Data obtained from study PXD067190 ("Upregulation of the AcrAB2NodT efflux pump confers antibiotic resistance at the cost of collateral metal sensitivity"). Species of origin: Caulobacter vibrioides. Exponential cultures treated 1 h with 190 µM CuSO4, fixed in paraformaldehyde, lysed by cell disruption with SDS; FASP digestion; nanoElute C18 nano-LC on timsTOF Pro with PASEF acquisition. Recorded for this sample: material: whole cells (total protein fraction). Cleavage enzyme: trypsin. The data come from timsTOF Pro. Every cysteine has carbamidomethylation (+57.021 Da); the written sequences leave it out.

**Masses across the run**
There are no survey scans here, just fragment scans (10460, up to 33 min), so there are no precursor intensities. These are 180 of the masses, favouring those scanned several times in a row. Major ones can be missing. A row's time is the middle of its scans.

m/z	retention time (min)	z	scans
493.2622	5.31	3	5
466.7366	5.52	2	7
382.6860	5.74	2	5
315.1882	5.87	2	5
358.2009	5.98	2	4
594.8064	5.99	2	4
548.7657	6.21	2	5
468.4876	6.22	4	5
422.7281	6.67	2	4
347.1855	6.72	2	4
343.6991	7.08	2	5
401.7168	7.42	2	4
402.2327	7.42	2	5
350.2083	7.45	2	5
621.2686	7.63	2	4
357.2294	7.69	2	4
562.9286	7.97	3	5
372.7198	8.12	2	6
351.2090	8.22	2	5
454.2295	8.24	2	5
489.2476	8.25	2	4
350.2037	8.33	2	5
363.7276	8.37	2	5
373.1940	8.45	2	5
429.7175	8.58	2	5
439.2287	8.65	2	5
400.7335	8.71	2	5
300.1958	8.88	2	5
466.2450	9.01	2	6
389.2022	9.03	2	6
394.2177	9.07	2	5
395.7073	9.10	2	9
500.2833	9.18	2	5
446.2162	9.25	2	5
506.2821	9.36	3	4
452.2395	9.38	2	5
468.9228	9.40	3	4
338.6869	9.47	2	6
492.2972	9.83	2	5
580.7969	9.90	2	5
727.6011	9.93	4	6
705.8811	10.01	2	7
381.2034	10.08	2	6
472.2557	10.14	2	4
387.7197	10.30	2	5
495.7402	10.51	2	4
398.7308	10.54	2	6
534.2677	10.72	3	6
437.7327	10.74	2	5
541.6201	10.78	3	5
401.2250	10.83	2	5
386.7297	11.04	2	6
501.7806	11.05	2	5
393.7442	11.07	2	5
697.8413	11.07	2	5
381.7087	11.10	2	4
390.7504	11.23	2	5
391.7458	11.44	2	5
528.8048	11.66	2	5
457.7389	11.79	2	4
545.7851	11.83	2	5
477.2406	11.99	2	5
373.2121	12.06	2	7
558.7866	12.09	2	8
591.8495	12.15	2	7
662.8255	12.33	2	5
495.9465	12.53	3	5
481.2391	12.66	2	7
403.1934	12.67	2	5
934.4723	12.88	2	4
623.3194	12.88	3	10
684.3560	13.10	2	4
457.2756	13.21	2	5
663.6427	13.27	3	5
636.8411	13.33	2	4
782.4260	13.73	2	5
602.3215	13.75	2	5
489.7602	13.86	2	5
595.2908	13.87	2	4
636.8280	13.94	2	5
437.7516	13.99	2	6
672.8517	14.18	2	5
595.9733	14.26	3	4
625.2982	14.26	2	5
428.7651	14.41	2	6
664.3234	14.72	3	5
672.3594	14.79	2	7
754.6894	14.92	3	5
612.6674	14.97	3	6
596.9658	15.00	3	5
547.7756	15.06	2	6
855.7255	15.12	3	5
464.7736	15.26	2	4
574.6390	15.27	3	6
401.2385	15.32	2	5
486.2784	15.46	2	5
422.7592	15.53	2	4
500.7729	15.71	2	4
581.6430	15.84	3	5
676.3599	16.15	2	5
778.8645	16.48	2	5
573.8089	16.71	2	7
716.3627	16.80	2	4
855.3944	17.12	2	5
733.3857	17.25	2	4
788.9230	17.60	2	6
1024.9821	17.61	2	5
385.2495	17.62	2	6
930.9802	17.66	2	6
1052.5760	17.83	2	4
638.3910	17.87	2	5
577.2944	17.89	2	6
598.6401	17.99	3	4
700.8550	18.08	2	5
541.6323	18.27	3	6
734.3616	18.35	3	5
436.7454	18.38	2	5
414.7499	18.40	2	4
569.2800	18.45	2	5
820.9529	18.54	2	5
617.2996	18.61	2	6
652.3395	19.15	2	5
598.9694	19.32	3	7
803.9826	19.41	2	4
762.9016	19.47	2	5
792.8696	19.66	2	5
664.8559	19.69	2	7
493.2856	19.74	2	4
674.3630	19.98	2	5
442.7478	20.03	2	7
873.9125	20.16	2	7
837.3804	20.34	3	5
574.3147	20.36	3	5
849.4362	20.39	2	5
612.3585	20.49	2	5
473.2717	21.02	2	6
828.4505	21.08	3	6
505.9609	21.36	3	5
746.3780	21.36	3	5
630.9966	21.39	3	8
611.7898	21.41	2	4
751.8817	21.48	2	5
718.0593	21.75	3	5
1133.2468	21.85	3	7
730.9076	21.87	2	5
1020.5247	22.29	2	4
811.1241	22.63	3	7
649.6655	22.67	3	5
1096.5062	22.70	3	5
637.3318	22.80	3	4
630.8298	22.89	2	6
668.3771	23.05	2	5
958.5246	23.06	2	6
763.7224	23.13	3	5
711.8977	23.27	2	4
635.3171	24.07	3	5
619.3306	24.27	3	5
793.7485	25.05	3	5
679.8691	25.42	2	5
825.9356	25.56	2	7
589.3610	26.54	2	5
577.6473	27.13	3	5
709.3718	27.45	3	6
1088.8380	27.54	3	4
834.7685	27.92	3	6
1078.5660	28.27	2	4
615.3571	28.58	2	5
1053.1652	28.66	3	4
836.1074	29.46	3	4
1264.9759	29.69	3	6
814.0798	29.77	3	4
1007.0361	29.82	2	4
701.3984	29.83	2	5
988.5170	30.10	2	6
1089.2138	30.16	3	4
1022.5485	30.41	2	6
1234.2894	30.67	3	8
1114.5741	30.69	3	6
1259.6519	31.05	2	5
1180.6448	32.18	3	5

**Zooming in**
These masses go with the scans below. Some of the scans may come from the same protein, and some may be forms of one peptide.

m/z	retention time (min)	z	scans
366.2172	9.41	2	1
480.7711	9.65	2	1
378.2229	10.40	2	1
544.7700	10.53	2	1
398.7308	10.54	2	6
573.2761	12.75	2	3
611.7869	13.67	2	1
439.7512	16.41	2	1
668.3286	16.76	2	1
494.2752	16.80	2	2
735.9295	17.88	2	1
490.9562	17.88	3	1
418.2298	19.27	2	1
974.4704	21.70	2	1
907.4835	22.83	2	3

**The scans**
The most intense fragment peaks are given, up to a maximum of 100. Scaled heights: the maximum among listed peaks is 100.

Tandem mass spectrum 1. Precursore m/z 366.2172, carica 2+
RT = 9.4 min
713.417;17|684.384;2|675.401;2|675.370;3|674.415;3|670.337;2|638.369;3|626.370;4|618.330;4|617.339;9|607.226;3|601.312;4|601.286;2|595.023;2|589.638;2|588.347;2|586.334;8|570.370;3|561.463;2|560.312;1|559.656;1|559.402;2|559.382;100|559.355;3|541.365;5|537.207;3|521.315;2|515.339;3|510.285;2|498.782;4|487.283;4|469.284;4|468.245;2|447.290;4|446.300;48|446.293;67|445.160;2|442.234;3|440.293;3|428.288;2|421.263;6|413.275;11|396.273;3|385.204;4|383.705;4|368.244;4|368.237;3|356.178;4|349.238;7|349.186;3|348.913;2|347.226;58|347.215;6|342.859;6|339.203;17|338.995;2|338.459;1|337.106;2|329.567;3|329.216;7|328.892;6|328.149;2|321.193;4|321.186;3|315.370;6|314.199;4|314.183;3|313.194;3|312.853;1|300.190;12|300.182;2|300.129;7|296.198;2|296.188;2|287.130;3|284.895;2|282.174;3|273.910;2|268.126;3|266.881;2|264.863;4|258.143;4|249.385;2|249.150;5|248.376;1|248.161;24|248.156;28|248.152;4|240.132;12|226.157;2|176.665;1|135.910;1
Peak labels: [(248.16, "y2"), (347.23, "y3"), (446.30, "y4"), (559.38, "y5"), (674.42, "y6"), (385.20, "b4"), (329.22, "y3-H2O"), (428.29, "y4-H2O"), (541.37, "y5-H2O"), (268.13, "b3-H2O"), (258.14, "a3"), (300.19, "VVT internal"), (413.28, "LVVT internal")]
Rank 1: GDLVVTK - 95%
From: Small ribosomal subunit protein uS7 (rpsG, Q9A3K3)

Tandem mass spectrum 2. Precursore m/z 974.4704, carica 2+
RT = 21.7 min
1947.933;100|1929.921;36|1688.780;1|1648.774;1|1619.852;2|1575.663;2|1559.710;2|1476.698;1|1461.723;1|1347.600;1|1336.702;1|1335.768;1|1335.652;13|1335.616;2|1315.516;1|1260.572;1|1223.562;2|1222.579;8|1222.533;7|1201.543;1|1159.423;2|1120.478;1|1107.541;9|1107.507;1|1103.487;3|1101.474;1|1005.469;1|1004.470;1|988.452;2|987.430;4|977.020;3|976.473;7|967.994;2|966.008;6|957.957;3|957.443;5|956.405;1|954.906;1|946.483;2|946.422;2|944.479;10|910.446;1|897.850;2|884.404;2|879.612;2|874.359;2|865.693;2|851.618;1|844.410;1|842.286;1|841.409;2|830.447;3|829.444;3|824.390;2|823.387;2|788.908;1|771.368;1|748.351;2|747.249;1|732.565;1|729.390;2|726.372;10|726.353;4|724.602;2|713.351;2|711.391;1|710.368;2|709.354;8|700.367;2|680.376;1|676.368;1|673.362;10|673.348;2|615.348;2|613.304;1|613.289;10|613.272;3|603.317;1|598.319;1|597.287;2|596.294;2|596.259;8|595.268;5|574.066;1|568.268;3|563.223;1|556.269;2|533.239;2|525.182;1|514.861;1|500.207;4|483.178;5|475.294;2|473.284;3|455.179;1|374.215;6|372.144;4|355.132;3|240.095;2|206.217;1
Peak labels: [(374.22, "y3"), (473.28, "y4"), (673.36, "y6"), (829.44, "y8"), (944.48, "y9"), (1107.54, "y10"), (1222.58, "y11"), (1335.65, "y12"), (788.91, "y14^2"), (910.45, "y16^2"), (500.21, "b4"), (613.29, "b5"), (726.37, "b6"), (841.41, "b7"), (1004.47, "b8"), (240.10, "b2-NH3"), (483.18, "b4-NH3"), (596.26, "b5-NH3"), (709.35, "b6-NH3"), (823.39, "b7-H2O"), (824.39, "b7-NH3"), (987.43, "b8-NH3"), (1101.47, "b9-H2O"), (976.47, "a8"), (1947.93, "precursor"), (830.45, "y8 M+1"), (1005.47, "b8 M+1")]
Rank 1: QQDQLIDYDGVAEVAQR - 99%
From: Serine hydroxymethyltransferase (glyA, Q9A8J6)

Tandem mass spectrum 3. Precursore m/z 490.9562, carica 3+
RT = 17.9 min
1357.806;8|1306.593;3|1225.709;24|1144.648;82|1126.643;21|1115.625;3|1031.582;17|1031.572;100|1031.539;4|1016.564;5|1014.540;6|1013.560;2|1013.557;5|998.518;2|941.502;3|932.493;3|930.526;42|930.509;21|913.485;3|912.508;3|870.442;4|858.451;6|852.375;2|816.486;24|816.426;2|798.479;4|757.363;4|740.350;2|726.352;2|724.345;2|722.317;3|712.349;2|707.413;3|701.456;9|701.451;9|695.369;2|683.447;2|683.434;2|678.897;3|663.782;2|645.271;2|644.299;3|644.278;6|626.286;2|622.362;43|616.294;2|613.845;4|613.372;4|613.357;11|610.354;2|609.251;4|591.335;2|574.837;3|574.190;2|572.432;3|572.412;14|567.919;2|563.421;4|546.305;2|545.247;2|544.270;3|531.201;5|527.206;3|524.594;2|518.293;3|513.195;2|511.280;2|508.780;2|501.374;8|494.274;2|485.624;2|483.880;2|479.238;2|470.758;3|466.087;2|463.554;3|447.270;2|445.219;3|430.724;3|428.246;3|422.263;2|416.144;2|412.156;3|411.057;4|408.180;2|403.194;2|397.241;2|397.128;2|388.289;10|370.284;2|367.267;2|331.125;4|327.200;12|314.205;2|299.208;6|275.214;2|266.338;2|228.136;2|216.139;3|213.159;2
Peak labels: [(388.29, "y3"), (501.37, "y4"), (572.41, "y5"), (701.46, "y6"), (816.49, "y7"), (930.53, "y8"), (1031.57, "y9"), (1144.65, "y10"), (622.36, "y11^2"), (678.90, "y12^2"), (707.41, "y13^2"), (228.14, "b3"), (327.20, "b4"), (683.45, "y6-H2O"), (798.48, "y7-H2O"), (912.51, "y8-H2O"), (913.49, "y8-NH3"), (1013.56, "y9-H2O"), (1014.54, "y9-NH3"), (1126.64, "y10-H2O"), (1225.71, "y11-H2O"), (613.36, "y11-H2O^2"), (613.85, "y11-NH3^2"), (299.21, "a4"), (213.16, "LV internal"), (314.21, "VLT internal"), (331.13, "TND internal"), (428.25, "VLTN internal")]
Rank 1: GGLVLTNDEAIIKK - 99%
From: Serine hydroxymethyltransferase (glyA, Q9A8J6)

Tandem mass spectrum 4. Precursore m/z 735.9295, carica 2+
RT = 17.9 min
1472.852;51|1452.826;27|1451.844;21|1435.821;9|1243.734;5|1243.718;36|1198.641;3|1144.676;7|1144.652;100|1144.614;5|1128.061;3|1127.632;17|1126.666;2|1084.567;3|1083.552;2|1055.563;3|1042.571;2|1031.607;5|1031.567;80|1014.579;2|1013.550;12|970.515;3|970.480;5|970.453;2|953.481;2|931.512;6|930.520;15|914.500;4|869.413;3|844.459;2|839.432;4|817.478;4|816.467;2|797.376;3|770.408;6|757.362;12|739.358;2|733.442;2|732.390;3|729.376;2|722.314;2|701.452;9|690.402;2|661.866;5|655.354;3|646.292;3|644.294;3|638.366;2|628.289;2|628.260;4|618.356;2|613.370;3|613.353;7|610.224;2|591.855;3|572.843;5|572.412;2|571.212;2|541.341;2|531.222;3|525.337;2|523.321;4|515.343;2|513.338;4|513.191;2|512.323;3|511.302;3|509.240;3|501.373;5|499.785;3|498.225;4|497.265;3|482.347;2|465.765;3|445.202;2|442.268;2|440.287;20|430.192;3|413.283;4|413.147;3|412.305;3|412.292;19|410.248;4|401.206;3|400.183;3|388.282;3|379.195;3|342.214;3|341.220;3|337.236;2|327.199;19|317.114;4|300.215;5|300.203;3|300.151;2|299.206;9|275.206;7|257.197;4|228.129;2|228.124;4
Same neutral mass as scan 3, in a different charge state and at about the same time. Shared peaks include that scan's b4, y4, y5, y6, y7, y8, y9 and y10.
Peak labels: [(275.21, "y2"), (501.37, "y4"), (572.41, "y5"), (701.45, "y6"), (816.47, "y7"), (930.52, "y8"), (465.77, "y8^2"), (1031.57, "y9"), (1144.65, "y10"), (1243.72, "y11"), (228.13, "b3"), (327.20, "b4"), (440.29, "b5"), (770.41, "b8"), (970.48, "b10"), (1083.55, "b11"), (257.20, "y2-H2O"), (1013.55, "y9-H2O"), (1127.63, "y10-NH3"), (613.35, "y11-H2O^2"), (523.32, "b6-H2O"), (299.21, "a4"), (412.29, "a5"), (1055.56, "a11")]
Rank 1: GGLVLTNDEAIIKK - 99%
From: Serine hydroxymethyltransferase (glyA, Q9A8J6)

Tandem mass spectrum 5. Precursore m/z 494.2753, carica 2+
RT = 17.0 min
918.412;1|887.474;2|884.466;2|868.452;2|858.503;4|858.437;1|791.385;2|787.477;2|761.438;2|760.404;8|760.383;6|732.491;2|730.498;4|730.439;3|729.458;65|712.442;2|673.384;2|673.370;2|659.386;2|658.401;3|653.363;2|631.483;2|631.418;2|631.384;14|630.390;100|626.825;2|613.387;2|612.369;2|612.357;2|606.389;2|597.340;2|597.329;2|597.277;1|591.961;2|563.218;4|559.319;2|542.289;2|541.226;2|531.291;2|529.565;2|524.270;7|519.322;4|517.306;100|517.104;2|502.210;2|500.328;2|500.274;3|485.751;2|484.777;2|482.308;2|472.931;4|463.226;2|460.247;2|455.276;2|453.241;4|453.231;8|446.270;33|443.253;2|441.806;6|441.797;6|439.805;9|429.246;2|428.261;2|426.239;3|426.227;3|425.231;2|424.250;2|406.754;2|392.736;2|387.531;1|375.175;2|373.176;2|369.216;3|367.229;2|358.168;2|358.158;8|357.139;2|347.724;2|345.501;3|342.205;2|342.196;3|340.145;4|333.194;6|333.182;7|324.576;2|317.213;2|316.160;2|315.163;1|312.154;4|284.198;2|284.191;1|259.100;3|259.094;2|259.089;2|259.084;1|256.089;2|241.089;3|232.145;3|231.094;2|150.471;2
Peak labels: [(232.15, "y2"), (333.18, "y3"), (446.27, "y4"), (517.31, "y5"), (630.39, "y6"), (729.46, "y7"), (858.50, "y8"), (259.09, "b2"), (358.16, "b3"), (542.29, "b5"), (316.16, "y3-NH3"), (428.26, "y4-H2O"), (429.25, "y4-NH3"), (500.27, "y5-NH3"), (612.37, "y6-H2O"), (712.44, "y7-NH3"), (340.15, "b3-H2O"), (453.23, "b4-H2O"), (524.27, "b5-H2O"), (231.09, "a2"), (284.20, "VLA internal")]
Rank 1: EEVLALTGR - 99%
From: Serine hydroxymethyltransferase (glyA, Q9A8J6)

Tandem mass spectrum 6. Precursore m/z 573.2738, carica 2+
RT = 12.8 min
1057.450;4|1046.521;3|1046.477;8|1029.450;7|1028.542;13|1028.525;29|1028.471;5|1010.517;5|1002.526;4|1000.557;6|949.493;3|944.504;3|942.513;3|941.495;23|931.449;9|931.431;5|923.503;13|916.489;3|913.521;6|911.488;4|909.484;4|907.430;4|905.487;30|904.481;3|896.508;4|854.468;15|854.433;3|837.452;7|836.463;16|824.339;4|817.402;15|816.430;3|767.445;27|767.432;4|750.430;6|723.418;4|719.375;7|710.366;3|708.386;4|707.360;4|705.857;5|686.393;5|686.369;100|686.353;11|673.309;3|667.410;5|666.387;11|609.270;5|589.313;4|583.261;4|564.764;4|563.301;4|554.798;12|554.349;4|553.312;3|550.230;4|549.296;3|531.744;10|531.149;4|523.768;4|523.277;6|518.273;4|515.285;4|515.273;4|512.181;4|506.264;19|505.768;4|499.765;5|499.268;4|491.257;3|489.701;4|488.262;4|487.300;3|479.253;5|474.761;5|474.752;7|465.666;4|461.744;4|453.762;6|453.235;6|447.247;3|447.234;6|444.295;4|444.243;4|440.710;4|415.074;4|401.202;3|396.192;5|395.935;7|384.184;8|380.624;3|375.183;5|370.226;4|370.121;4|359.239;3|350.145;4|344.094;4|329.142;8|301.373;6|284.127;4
Peak labels: [(518.27, "y4"), (589.31, "y5"), (686.37, "y6"), (817.40, "y7"), (931.45, "y8"), (1046.48, "y9"), (329.14, "b3"), (1028.47, "y9-H2O"), (1029.45, "y9-NH3"), (564.76, "precursor-NH3^2")]
Rank 1: VDNMPAEIEK - 99%
From: Glutamyl-tRNA(Gln) amidotransferase subunit A (gatA, Q9A5L0)

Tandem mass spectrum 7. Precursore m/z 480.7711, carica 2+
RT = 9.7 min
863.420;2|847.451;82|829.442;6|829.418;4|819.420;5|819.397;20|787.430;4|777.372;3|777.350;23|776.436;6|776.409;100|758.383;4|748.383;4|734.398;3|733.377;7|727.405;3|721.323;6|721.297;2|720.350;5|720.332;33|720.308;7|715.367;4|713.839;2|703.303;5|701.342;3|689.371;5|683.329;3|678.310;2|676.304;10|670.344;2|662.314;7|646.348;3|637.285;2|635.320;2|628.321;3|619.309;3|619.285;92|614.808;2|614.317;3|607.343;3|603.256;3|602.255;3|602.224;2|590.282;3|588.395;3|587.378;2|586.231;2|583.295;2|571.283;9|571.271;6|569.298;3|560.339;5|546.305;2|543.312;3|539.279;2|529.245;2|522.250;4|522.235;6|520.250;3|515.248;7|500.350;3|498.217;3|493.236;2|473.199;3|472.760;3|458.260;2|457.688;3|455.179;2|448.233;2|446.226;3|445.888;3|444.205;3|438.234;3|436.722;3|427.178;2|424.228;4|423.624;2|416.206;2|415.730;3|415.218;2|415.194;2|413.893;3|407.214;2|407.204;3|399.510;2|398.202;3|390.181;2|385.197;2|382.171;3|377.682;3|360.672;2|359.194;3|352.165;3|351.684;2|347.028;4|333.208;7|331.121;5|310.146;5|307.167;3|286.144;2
Peak labels: [(333.21, "y3"), (560.34, "y5"), (689.37, "y6"), (776.41, "y7"), (847.45, "y8"), (424.23, "y8^2"), (515.25, "b5"), (628.32, "b6"), (727.41, "b7"), (543.31, "y5-NH3"), (829.44, "y8-H2O"), (415.22, "y8-H2O^2"), (498.22, "b5-NH3"), (331.12, "SEN internal"), (444.21, "SENI internal")]
Rank 1: IASENIVSK - 99%
From: Serine hydroxymethyltransferase (glyA, Q9A8J6)

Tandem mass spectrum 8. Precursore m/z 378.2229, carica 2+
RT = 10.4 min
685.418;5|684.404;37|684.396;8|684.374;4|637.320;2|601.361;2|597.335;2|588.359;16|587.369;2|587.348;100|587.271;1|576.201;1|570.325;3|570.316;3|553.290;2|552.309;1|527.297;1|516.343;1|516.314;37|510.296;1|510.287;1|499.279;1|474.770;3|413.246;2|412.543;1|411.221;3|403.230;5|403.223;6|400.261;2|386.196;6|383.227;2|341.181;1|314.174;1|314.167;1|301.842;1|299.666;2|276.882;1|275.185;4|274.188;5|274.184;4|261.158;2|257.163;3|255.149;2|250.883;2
Peak labels: [(274.19, "y2"), (403.23, "y3"), (516.31, "y4"), (587.35, "y5"), (684.40, "y6"), (257.16, "y2-NH3"), (570.33, "y5-NH3"), (411.22, "PAIE internal"), (510.30, "PAIEV internal")]
Rank 1: APAIEVR - 99%
From: Small ribosomal subunit protein uS7 (rpsG, Q9A3K3)

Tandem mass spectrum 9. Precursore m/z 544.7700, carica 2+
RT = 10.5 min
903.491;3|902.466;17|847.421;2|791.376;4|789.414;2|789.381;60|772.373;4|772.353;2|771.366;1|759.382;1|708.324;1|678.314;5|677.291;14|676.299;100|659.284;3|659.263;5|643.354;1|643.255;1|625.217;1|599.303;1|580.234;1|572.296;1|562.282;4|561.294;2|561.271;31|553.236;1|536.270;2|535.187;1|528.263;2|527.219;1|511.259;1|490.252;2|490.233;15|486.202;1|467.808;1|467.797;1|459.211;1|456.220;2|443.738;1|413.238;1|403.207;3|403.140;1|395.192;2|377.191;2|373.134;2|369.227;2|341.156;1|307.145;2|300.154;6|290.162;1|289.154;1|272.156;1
Peak labels: [(403.21, "y3"), (490.23, "y4"), (561.27, "y5"), (676.30, "y6"), (789.38, "y7"), (395.19, "y7^2"), (902.47, "y8"), (300.15, "b3"), (413.24, "b4"), (528.26, "b5"), (599.30, "b6"), (659.26, "y6-NH3"), (771.37, "y7-H2O"), (772.35, "y7-NH3"), (272.16, "a3")]
Rank 1: GELLDASNNR - 99%
From: Small ribosomal subunit protein uS7 (rpsG, Q9A3K3)

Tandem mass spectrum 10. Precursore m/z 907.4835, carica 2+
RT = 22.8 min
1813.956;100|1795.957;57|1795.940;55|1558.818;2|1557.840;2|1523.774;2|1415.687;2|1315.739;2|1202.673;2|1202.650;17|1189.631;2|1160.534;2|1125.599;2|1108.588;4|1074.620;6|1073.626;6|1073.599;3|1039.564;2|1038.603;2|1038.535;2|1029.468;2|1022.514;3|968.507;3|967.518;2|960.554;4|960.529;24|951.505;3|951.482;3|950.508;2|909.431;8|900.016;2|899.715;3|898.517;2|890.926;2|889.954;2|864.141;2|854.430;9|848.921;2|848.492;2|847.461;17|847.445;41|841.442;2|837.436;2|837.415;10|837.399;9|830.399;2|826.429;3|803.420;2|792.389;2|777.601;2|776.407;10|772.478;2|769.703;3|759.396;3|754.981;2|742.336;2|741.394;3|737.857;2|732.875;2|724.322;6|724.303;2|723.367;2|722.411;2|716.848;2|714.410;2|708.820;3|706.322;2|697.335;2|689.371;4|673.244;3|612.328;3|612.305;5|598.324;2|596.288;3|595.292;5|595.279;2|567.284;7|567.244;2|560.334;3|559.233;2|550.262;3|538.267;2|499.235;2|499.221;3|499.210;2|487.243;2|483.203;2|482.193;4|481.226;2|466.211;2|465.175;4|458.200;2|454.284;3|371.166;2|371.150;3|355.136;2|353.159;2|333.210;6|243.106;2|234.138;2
Against scan 7, this peptide measures about 853.42 Da heavier. The peaks in common include scan 7's y3, y5, y6, y7 and y8.
Peak labels: [(333.21, "y3"), (560.33, "y5"), (689.37, "y6"), (776.41, "y7"), (847.45, "y8"), (960.53, "y9"), (1073.63, "y10"), (1202.67, "y11"), (1315.74, "y12"), (722.41, "y13^2"), (1557.84, "y14"), (371.17, "b3"), (499.22, "b4"), (612.31, "b5"), (854.43, "b7"), (967.52, "b8"), (1038.54, "b9"), (1125.60, "b10"), (759.40, "y7-NH3"), (353.16, "b3-H2O"), (482.19, "b4-NH3"), (595.28, "b5-NH3"), (724.32, "b6-NH3"), (837.42, "b7-NH3"), (950.51, "b8-NH3"), (1813.96, "precursor"), (1074.62, "y10 M+1")]
Rank 1: QQNQIELIASENIVSK - 99%
From: Serine hydroxymethyltransferase (glyA, Q9A8J6)

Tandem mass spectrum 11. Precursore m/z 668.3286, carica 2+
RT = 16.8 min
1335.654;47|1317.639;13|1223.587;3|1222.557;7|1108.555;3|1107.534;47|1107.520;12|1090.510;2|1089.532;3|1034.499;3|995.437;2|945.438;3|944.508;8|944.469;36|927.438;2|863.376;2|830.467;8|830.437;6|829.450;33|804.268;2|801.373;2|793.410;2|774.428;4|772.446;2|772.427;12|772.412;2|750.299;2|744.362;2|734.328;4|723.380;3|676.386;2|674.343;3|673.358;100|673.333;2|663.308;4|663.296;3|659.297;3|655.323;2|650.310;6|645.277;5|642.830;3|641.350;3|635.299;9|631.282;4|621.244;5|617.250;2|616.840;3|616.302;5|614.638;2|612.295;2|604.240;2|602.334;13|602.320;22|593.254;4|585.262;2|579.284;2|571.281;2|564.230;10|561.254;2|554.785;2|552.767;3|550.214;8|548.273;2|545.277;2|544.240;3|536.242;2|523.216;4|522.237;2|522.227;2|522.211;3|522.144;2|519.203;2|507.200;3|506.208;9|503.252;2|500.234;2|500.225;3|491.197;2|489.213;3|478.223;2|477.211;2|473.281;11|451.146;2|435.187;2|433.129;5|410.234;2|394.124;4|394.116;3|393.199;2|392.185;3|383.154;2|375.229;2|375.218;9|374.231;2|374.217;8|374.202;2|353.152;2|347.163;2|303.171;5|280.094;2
Relative to scan 2, this peptide measures about 612.28 Da lighter. Shared peaks include scan 2's y3, y4, y6, y8, y9, y10 and y11. Moved by the same mass: scan 2's b8 to 392.19 (b3 here).
Peak labels: [(374.22, "y3"), (473.28, "y4"), (602.32, "y5"), (673.36, "y6"), (772.43, "y7"), (829.45, "y8"), (944.47, "y9"), (1107.53, "y10"), (1222.56, "y11"), (392.19, "b3"), (507.20, "b4"), (564.23, "b5"), (663.30, "b6"), (734.33, "b7"), (863.38, "b8"), (927.44, "y9-NH3"), (1089.53, "y10-H2O"), (1090.51, "y10-NH3"), (545.28, "y10-H2O^2"), (645.28, "b6-H2O"), (635.30, "a6"), (1335.65, "precursor"), (394.12, "DYD internal"), (435.19, "YDGV internal"), (451.15, "DYDG internal")]
Rank 1: IDYDGVAEVAQR - 99%
From: Serine hydroxymethyltransferase (glyA, Q9A8J6)

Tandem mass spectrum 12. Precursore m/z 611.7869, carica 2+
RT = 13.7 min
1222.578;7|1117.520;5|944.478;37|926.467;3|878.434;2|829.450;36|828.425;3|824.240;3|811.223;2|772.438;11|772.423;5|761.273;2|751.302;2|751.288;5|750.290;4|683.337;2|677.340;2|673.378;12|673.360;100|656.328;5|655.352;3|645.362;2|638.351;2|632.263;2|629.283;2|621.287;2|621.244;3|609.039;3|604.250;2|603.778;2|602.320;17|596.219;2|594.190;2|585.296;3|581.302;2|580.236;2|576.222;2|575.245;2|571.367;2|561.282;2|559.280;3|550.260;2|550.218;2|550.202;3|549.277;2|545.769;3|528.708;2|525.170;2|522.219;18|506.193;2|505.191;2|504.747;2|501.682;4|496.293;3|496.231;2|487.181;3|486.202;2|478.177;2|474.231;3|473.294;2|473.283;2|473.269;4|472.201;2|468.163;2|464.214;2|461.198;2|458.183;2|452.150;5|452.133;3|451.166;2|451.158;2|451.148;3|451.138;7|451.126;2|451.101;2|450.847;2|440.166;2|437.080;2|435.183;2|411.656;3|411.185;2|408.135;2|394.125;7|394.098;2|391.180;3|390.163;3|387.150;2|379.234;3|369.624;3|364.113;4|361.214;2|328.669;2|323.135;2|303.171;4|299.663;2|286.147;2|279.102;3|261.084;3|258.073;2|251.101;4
Relative to scan 11, this peptide measures about 113.08 Da lighter. Recurring here: scan 11's y4, y5, y6, y7, y8 and y9. Moved by the same mass: that scan's b3 to 279.10 (b2 here), b4 to 394.13 (b3 here), b5 to 451.15 (b4 here), b6 to 550.22 (b5 here), b7 to 621.24 (b6 here).
Peak labels: [(473.28, "y4"), (602.32, "y5"), (673.36, "y6"), (772.44, "y7"), (829.45, "y8"), (944.48, "y9"), (279.10, "b2"), (394.13, "b3"), (451.15, "b4"), (550.22, "b5"), (621.24, "b6"), (750.29, "b7"), (286.15, "y2-NH3"), (585.30, "y5-NH3"), (655.35, "y6-H2O"), (656.33, "y6-NH3"), (328.67, "y6-NH3^2"), (926.47, "y9-H2O"), (545.77, "y10-NH3^2"), (261.08, "b2-H2O"), (251.10, "a2"), (522.22, "a5"), (435.18, "YDGV internal")]
Rank 1: DYDGVAEVAQR - 99%
From: Serine hydroxymethyltransferase (glyA, Q9A8J6)

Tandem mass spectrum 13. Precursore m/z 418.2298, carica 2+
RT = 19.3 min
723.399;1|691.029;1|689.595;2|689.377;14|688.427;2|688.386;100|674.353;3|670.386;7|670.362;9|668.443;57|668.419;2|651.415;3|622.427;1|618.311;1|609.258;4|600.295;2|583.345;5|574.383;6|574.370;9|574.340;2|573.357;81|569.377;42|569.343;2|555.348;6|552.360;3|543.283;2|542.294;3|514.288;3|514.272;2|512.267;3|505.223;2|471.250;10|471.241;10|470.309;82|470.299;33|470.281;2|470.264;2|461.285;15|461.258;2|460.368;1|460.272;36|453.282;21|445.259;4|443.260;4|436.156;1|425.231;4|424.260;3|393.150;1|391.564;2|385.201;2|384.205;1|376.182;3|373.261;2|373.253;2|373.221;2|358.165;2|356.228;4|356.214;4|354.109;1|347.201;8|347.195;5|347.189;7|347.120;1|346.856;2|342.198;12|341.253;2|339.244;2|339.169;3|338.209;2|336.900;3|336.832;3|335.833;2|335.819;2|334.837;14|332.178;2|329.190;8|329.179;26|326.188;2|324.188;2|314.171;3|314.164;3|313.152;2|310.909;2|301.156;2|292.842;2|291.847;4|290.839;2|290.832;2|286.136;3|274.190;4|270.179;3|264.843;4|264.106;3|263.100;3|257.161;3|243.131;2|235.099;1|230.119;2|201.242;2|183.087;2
Peak labels: [(347.20, "y3"), (460.27, "y4"), (573.36, "y5"), (688.39, "y6"), (263.10, "b2"), (376.18, "b3"), (618.31, "b5"), (329.18, "y3-H2O"), (555.35, "y5-H2O"), (670.39, "y6-H2O"), (471.25, "b4-H2O"), (600.30, "b5-H2O"), (314.17, "LEA internal"), (342.20, "DIL internal"), (356.21, "ILE internal"), (471.24, "DILE internal")]
Rank 1: FDILEAK - 95%
From: Small ribosomal subunit protein uS7 (rpsG, Q9A3K3)

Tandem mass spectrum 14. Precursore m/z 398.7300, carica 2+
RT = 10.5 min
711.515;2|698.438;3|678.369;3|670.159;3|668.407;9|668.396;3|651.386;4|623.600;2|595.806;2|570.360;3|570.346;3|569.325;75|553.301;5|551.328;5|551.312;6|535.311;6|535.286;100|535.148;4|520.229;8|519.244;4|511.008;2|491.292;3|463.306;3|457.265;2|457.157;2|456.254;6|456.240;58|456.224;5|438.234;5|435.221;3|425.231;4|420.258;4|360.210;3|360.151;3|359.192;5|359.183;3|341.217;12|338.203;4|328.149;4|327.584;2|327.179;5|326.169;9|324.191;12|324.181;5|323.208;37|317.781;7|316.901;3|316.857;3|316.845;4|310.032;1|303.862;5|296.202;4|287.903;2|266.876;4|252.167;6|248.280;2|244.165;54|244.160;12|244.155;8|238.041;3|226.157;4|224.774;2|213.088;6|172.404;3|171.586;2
Peak labels: [(244.17, "y2"), (359.19, "y3"), (456.24, "y4"), (569.33, "y5"), (668.40, "y6"), (341.22, "b3"), (553.30, "b5"), (438.23, "y4-H2O"), (551.31, "y5-H2O"), (323.21, "b3-H2O"), (324.19, "b3-NH3"), (420.26, "b4-H2O"), (535.29, "b5-H2O"), (213.09, "PD internal"), (326.17, "LPD internal")]
Rank 1: QVLPDPK - 99%
From: Small ribosomal subunit protein uS7 (rpsG, Q9A3K3)

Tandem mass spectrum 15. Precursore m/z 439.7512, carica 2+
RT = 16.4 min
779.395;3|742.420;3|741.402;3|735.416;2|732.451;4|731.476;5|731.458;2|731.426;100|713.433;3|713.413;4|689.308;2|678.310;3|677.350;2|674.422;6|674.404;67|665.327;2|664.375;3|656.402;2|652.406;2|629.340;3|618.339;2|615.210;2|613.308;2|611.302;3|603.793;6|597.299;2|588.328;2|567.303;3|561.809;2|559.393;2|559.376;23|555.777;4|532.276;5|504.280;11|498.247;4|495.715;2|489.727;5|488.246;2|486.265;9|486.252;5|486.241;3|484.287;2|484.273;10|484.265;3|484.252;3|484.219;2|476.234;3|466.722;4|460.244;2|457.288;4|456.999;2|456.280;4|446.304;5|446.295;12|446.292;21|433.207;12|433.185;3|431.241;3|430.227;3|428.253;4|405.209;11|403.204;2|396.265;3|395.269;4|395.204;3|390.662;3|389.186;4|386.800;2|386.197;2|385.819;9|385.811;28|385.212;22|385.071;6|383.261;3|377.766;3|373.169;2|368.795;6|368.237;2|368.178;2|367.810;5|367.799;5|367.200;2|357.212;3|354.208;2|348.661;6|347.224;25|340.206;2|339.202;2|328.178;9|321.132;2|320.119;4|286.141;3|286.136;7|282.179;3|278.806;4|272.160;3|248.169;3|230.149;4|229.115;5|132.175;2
Relative to scan 1, the neutral mass is about 147.07 Da heavier. Shared peaks include scan 1's y3, y4, y5 and y6. Moved by the same mass: that scan's b4 to 532.28 (b5 here).
Peak labels: [(347.22, "y3"), (446.30, "y4"), (559.38, "y5"), (674.40, "y6"), (731.43, "y7"), (320.12, "b3"), (433.21, "b4"), (532.28, "b5"), (230.15, "y2-H2O"), (656.40, "y6-H2O"), (713.41, "y7-H2O"), (357.21, "y7-H2O^2"), (405.21, "a4"), (504.28, "a5"), (431.24, "precursor-NH3^2"), (229.12, "DL internal"), (286.14, "GDL internal")]
Rank 1: FGDLVVTK - 99%
From: Small ribosomal subunit protein uS7 (rpsG, Q9A3K3)

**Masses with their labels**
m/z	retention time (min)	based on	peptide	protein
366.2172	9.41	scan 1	GDLVVTK	rpsG
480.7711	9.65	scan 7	IASENIVSK	glyA
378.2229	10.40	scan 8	APAIEVR	rpsG
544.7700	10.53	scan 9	GELLDASNNR	rpsG
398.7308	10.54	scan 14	QVLPDPK	rpsG
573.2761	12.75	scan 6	VDNMPAEIEK	gatA
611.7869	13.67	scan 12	DYDGVAEVAQR	glyA
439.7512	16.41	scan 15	FGDLVVTK	rpsG
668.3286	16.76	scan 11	IDYDGVAEVAQR	glyA
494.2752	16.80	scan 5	EEVLALTGR	glyA
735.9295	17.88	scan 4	GGLVLTNDEAIIKK	glyA
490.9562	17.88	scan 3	GGLVLTNDEAIIKK	glyA
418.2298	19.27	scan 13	FDILEAK	rpsG
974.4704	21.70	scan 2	QQDQLIDYDGVAEVAQR	glyA
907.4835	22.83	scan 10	QQNQIELIASENIVSK	glyA

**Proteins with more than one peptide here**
- Scans 1, 8, 9, 13, 14 and 15: 6 peptides of Small ribosomal subunit protein uS7 (rpsG, Q9A3K3). These scans cover residues 11-25, 47-53, 71-77 and 123-132 of its 157 residues.
- Scans 2, 3, 4, 5, 7, 10, 11 and 12: 7 peptides of Serine hydroxymethyltransferase (glyA, Q9A8J6). These scans cover residues 33-48, 156-172, 244-257 and 416-424 of its 429 residues.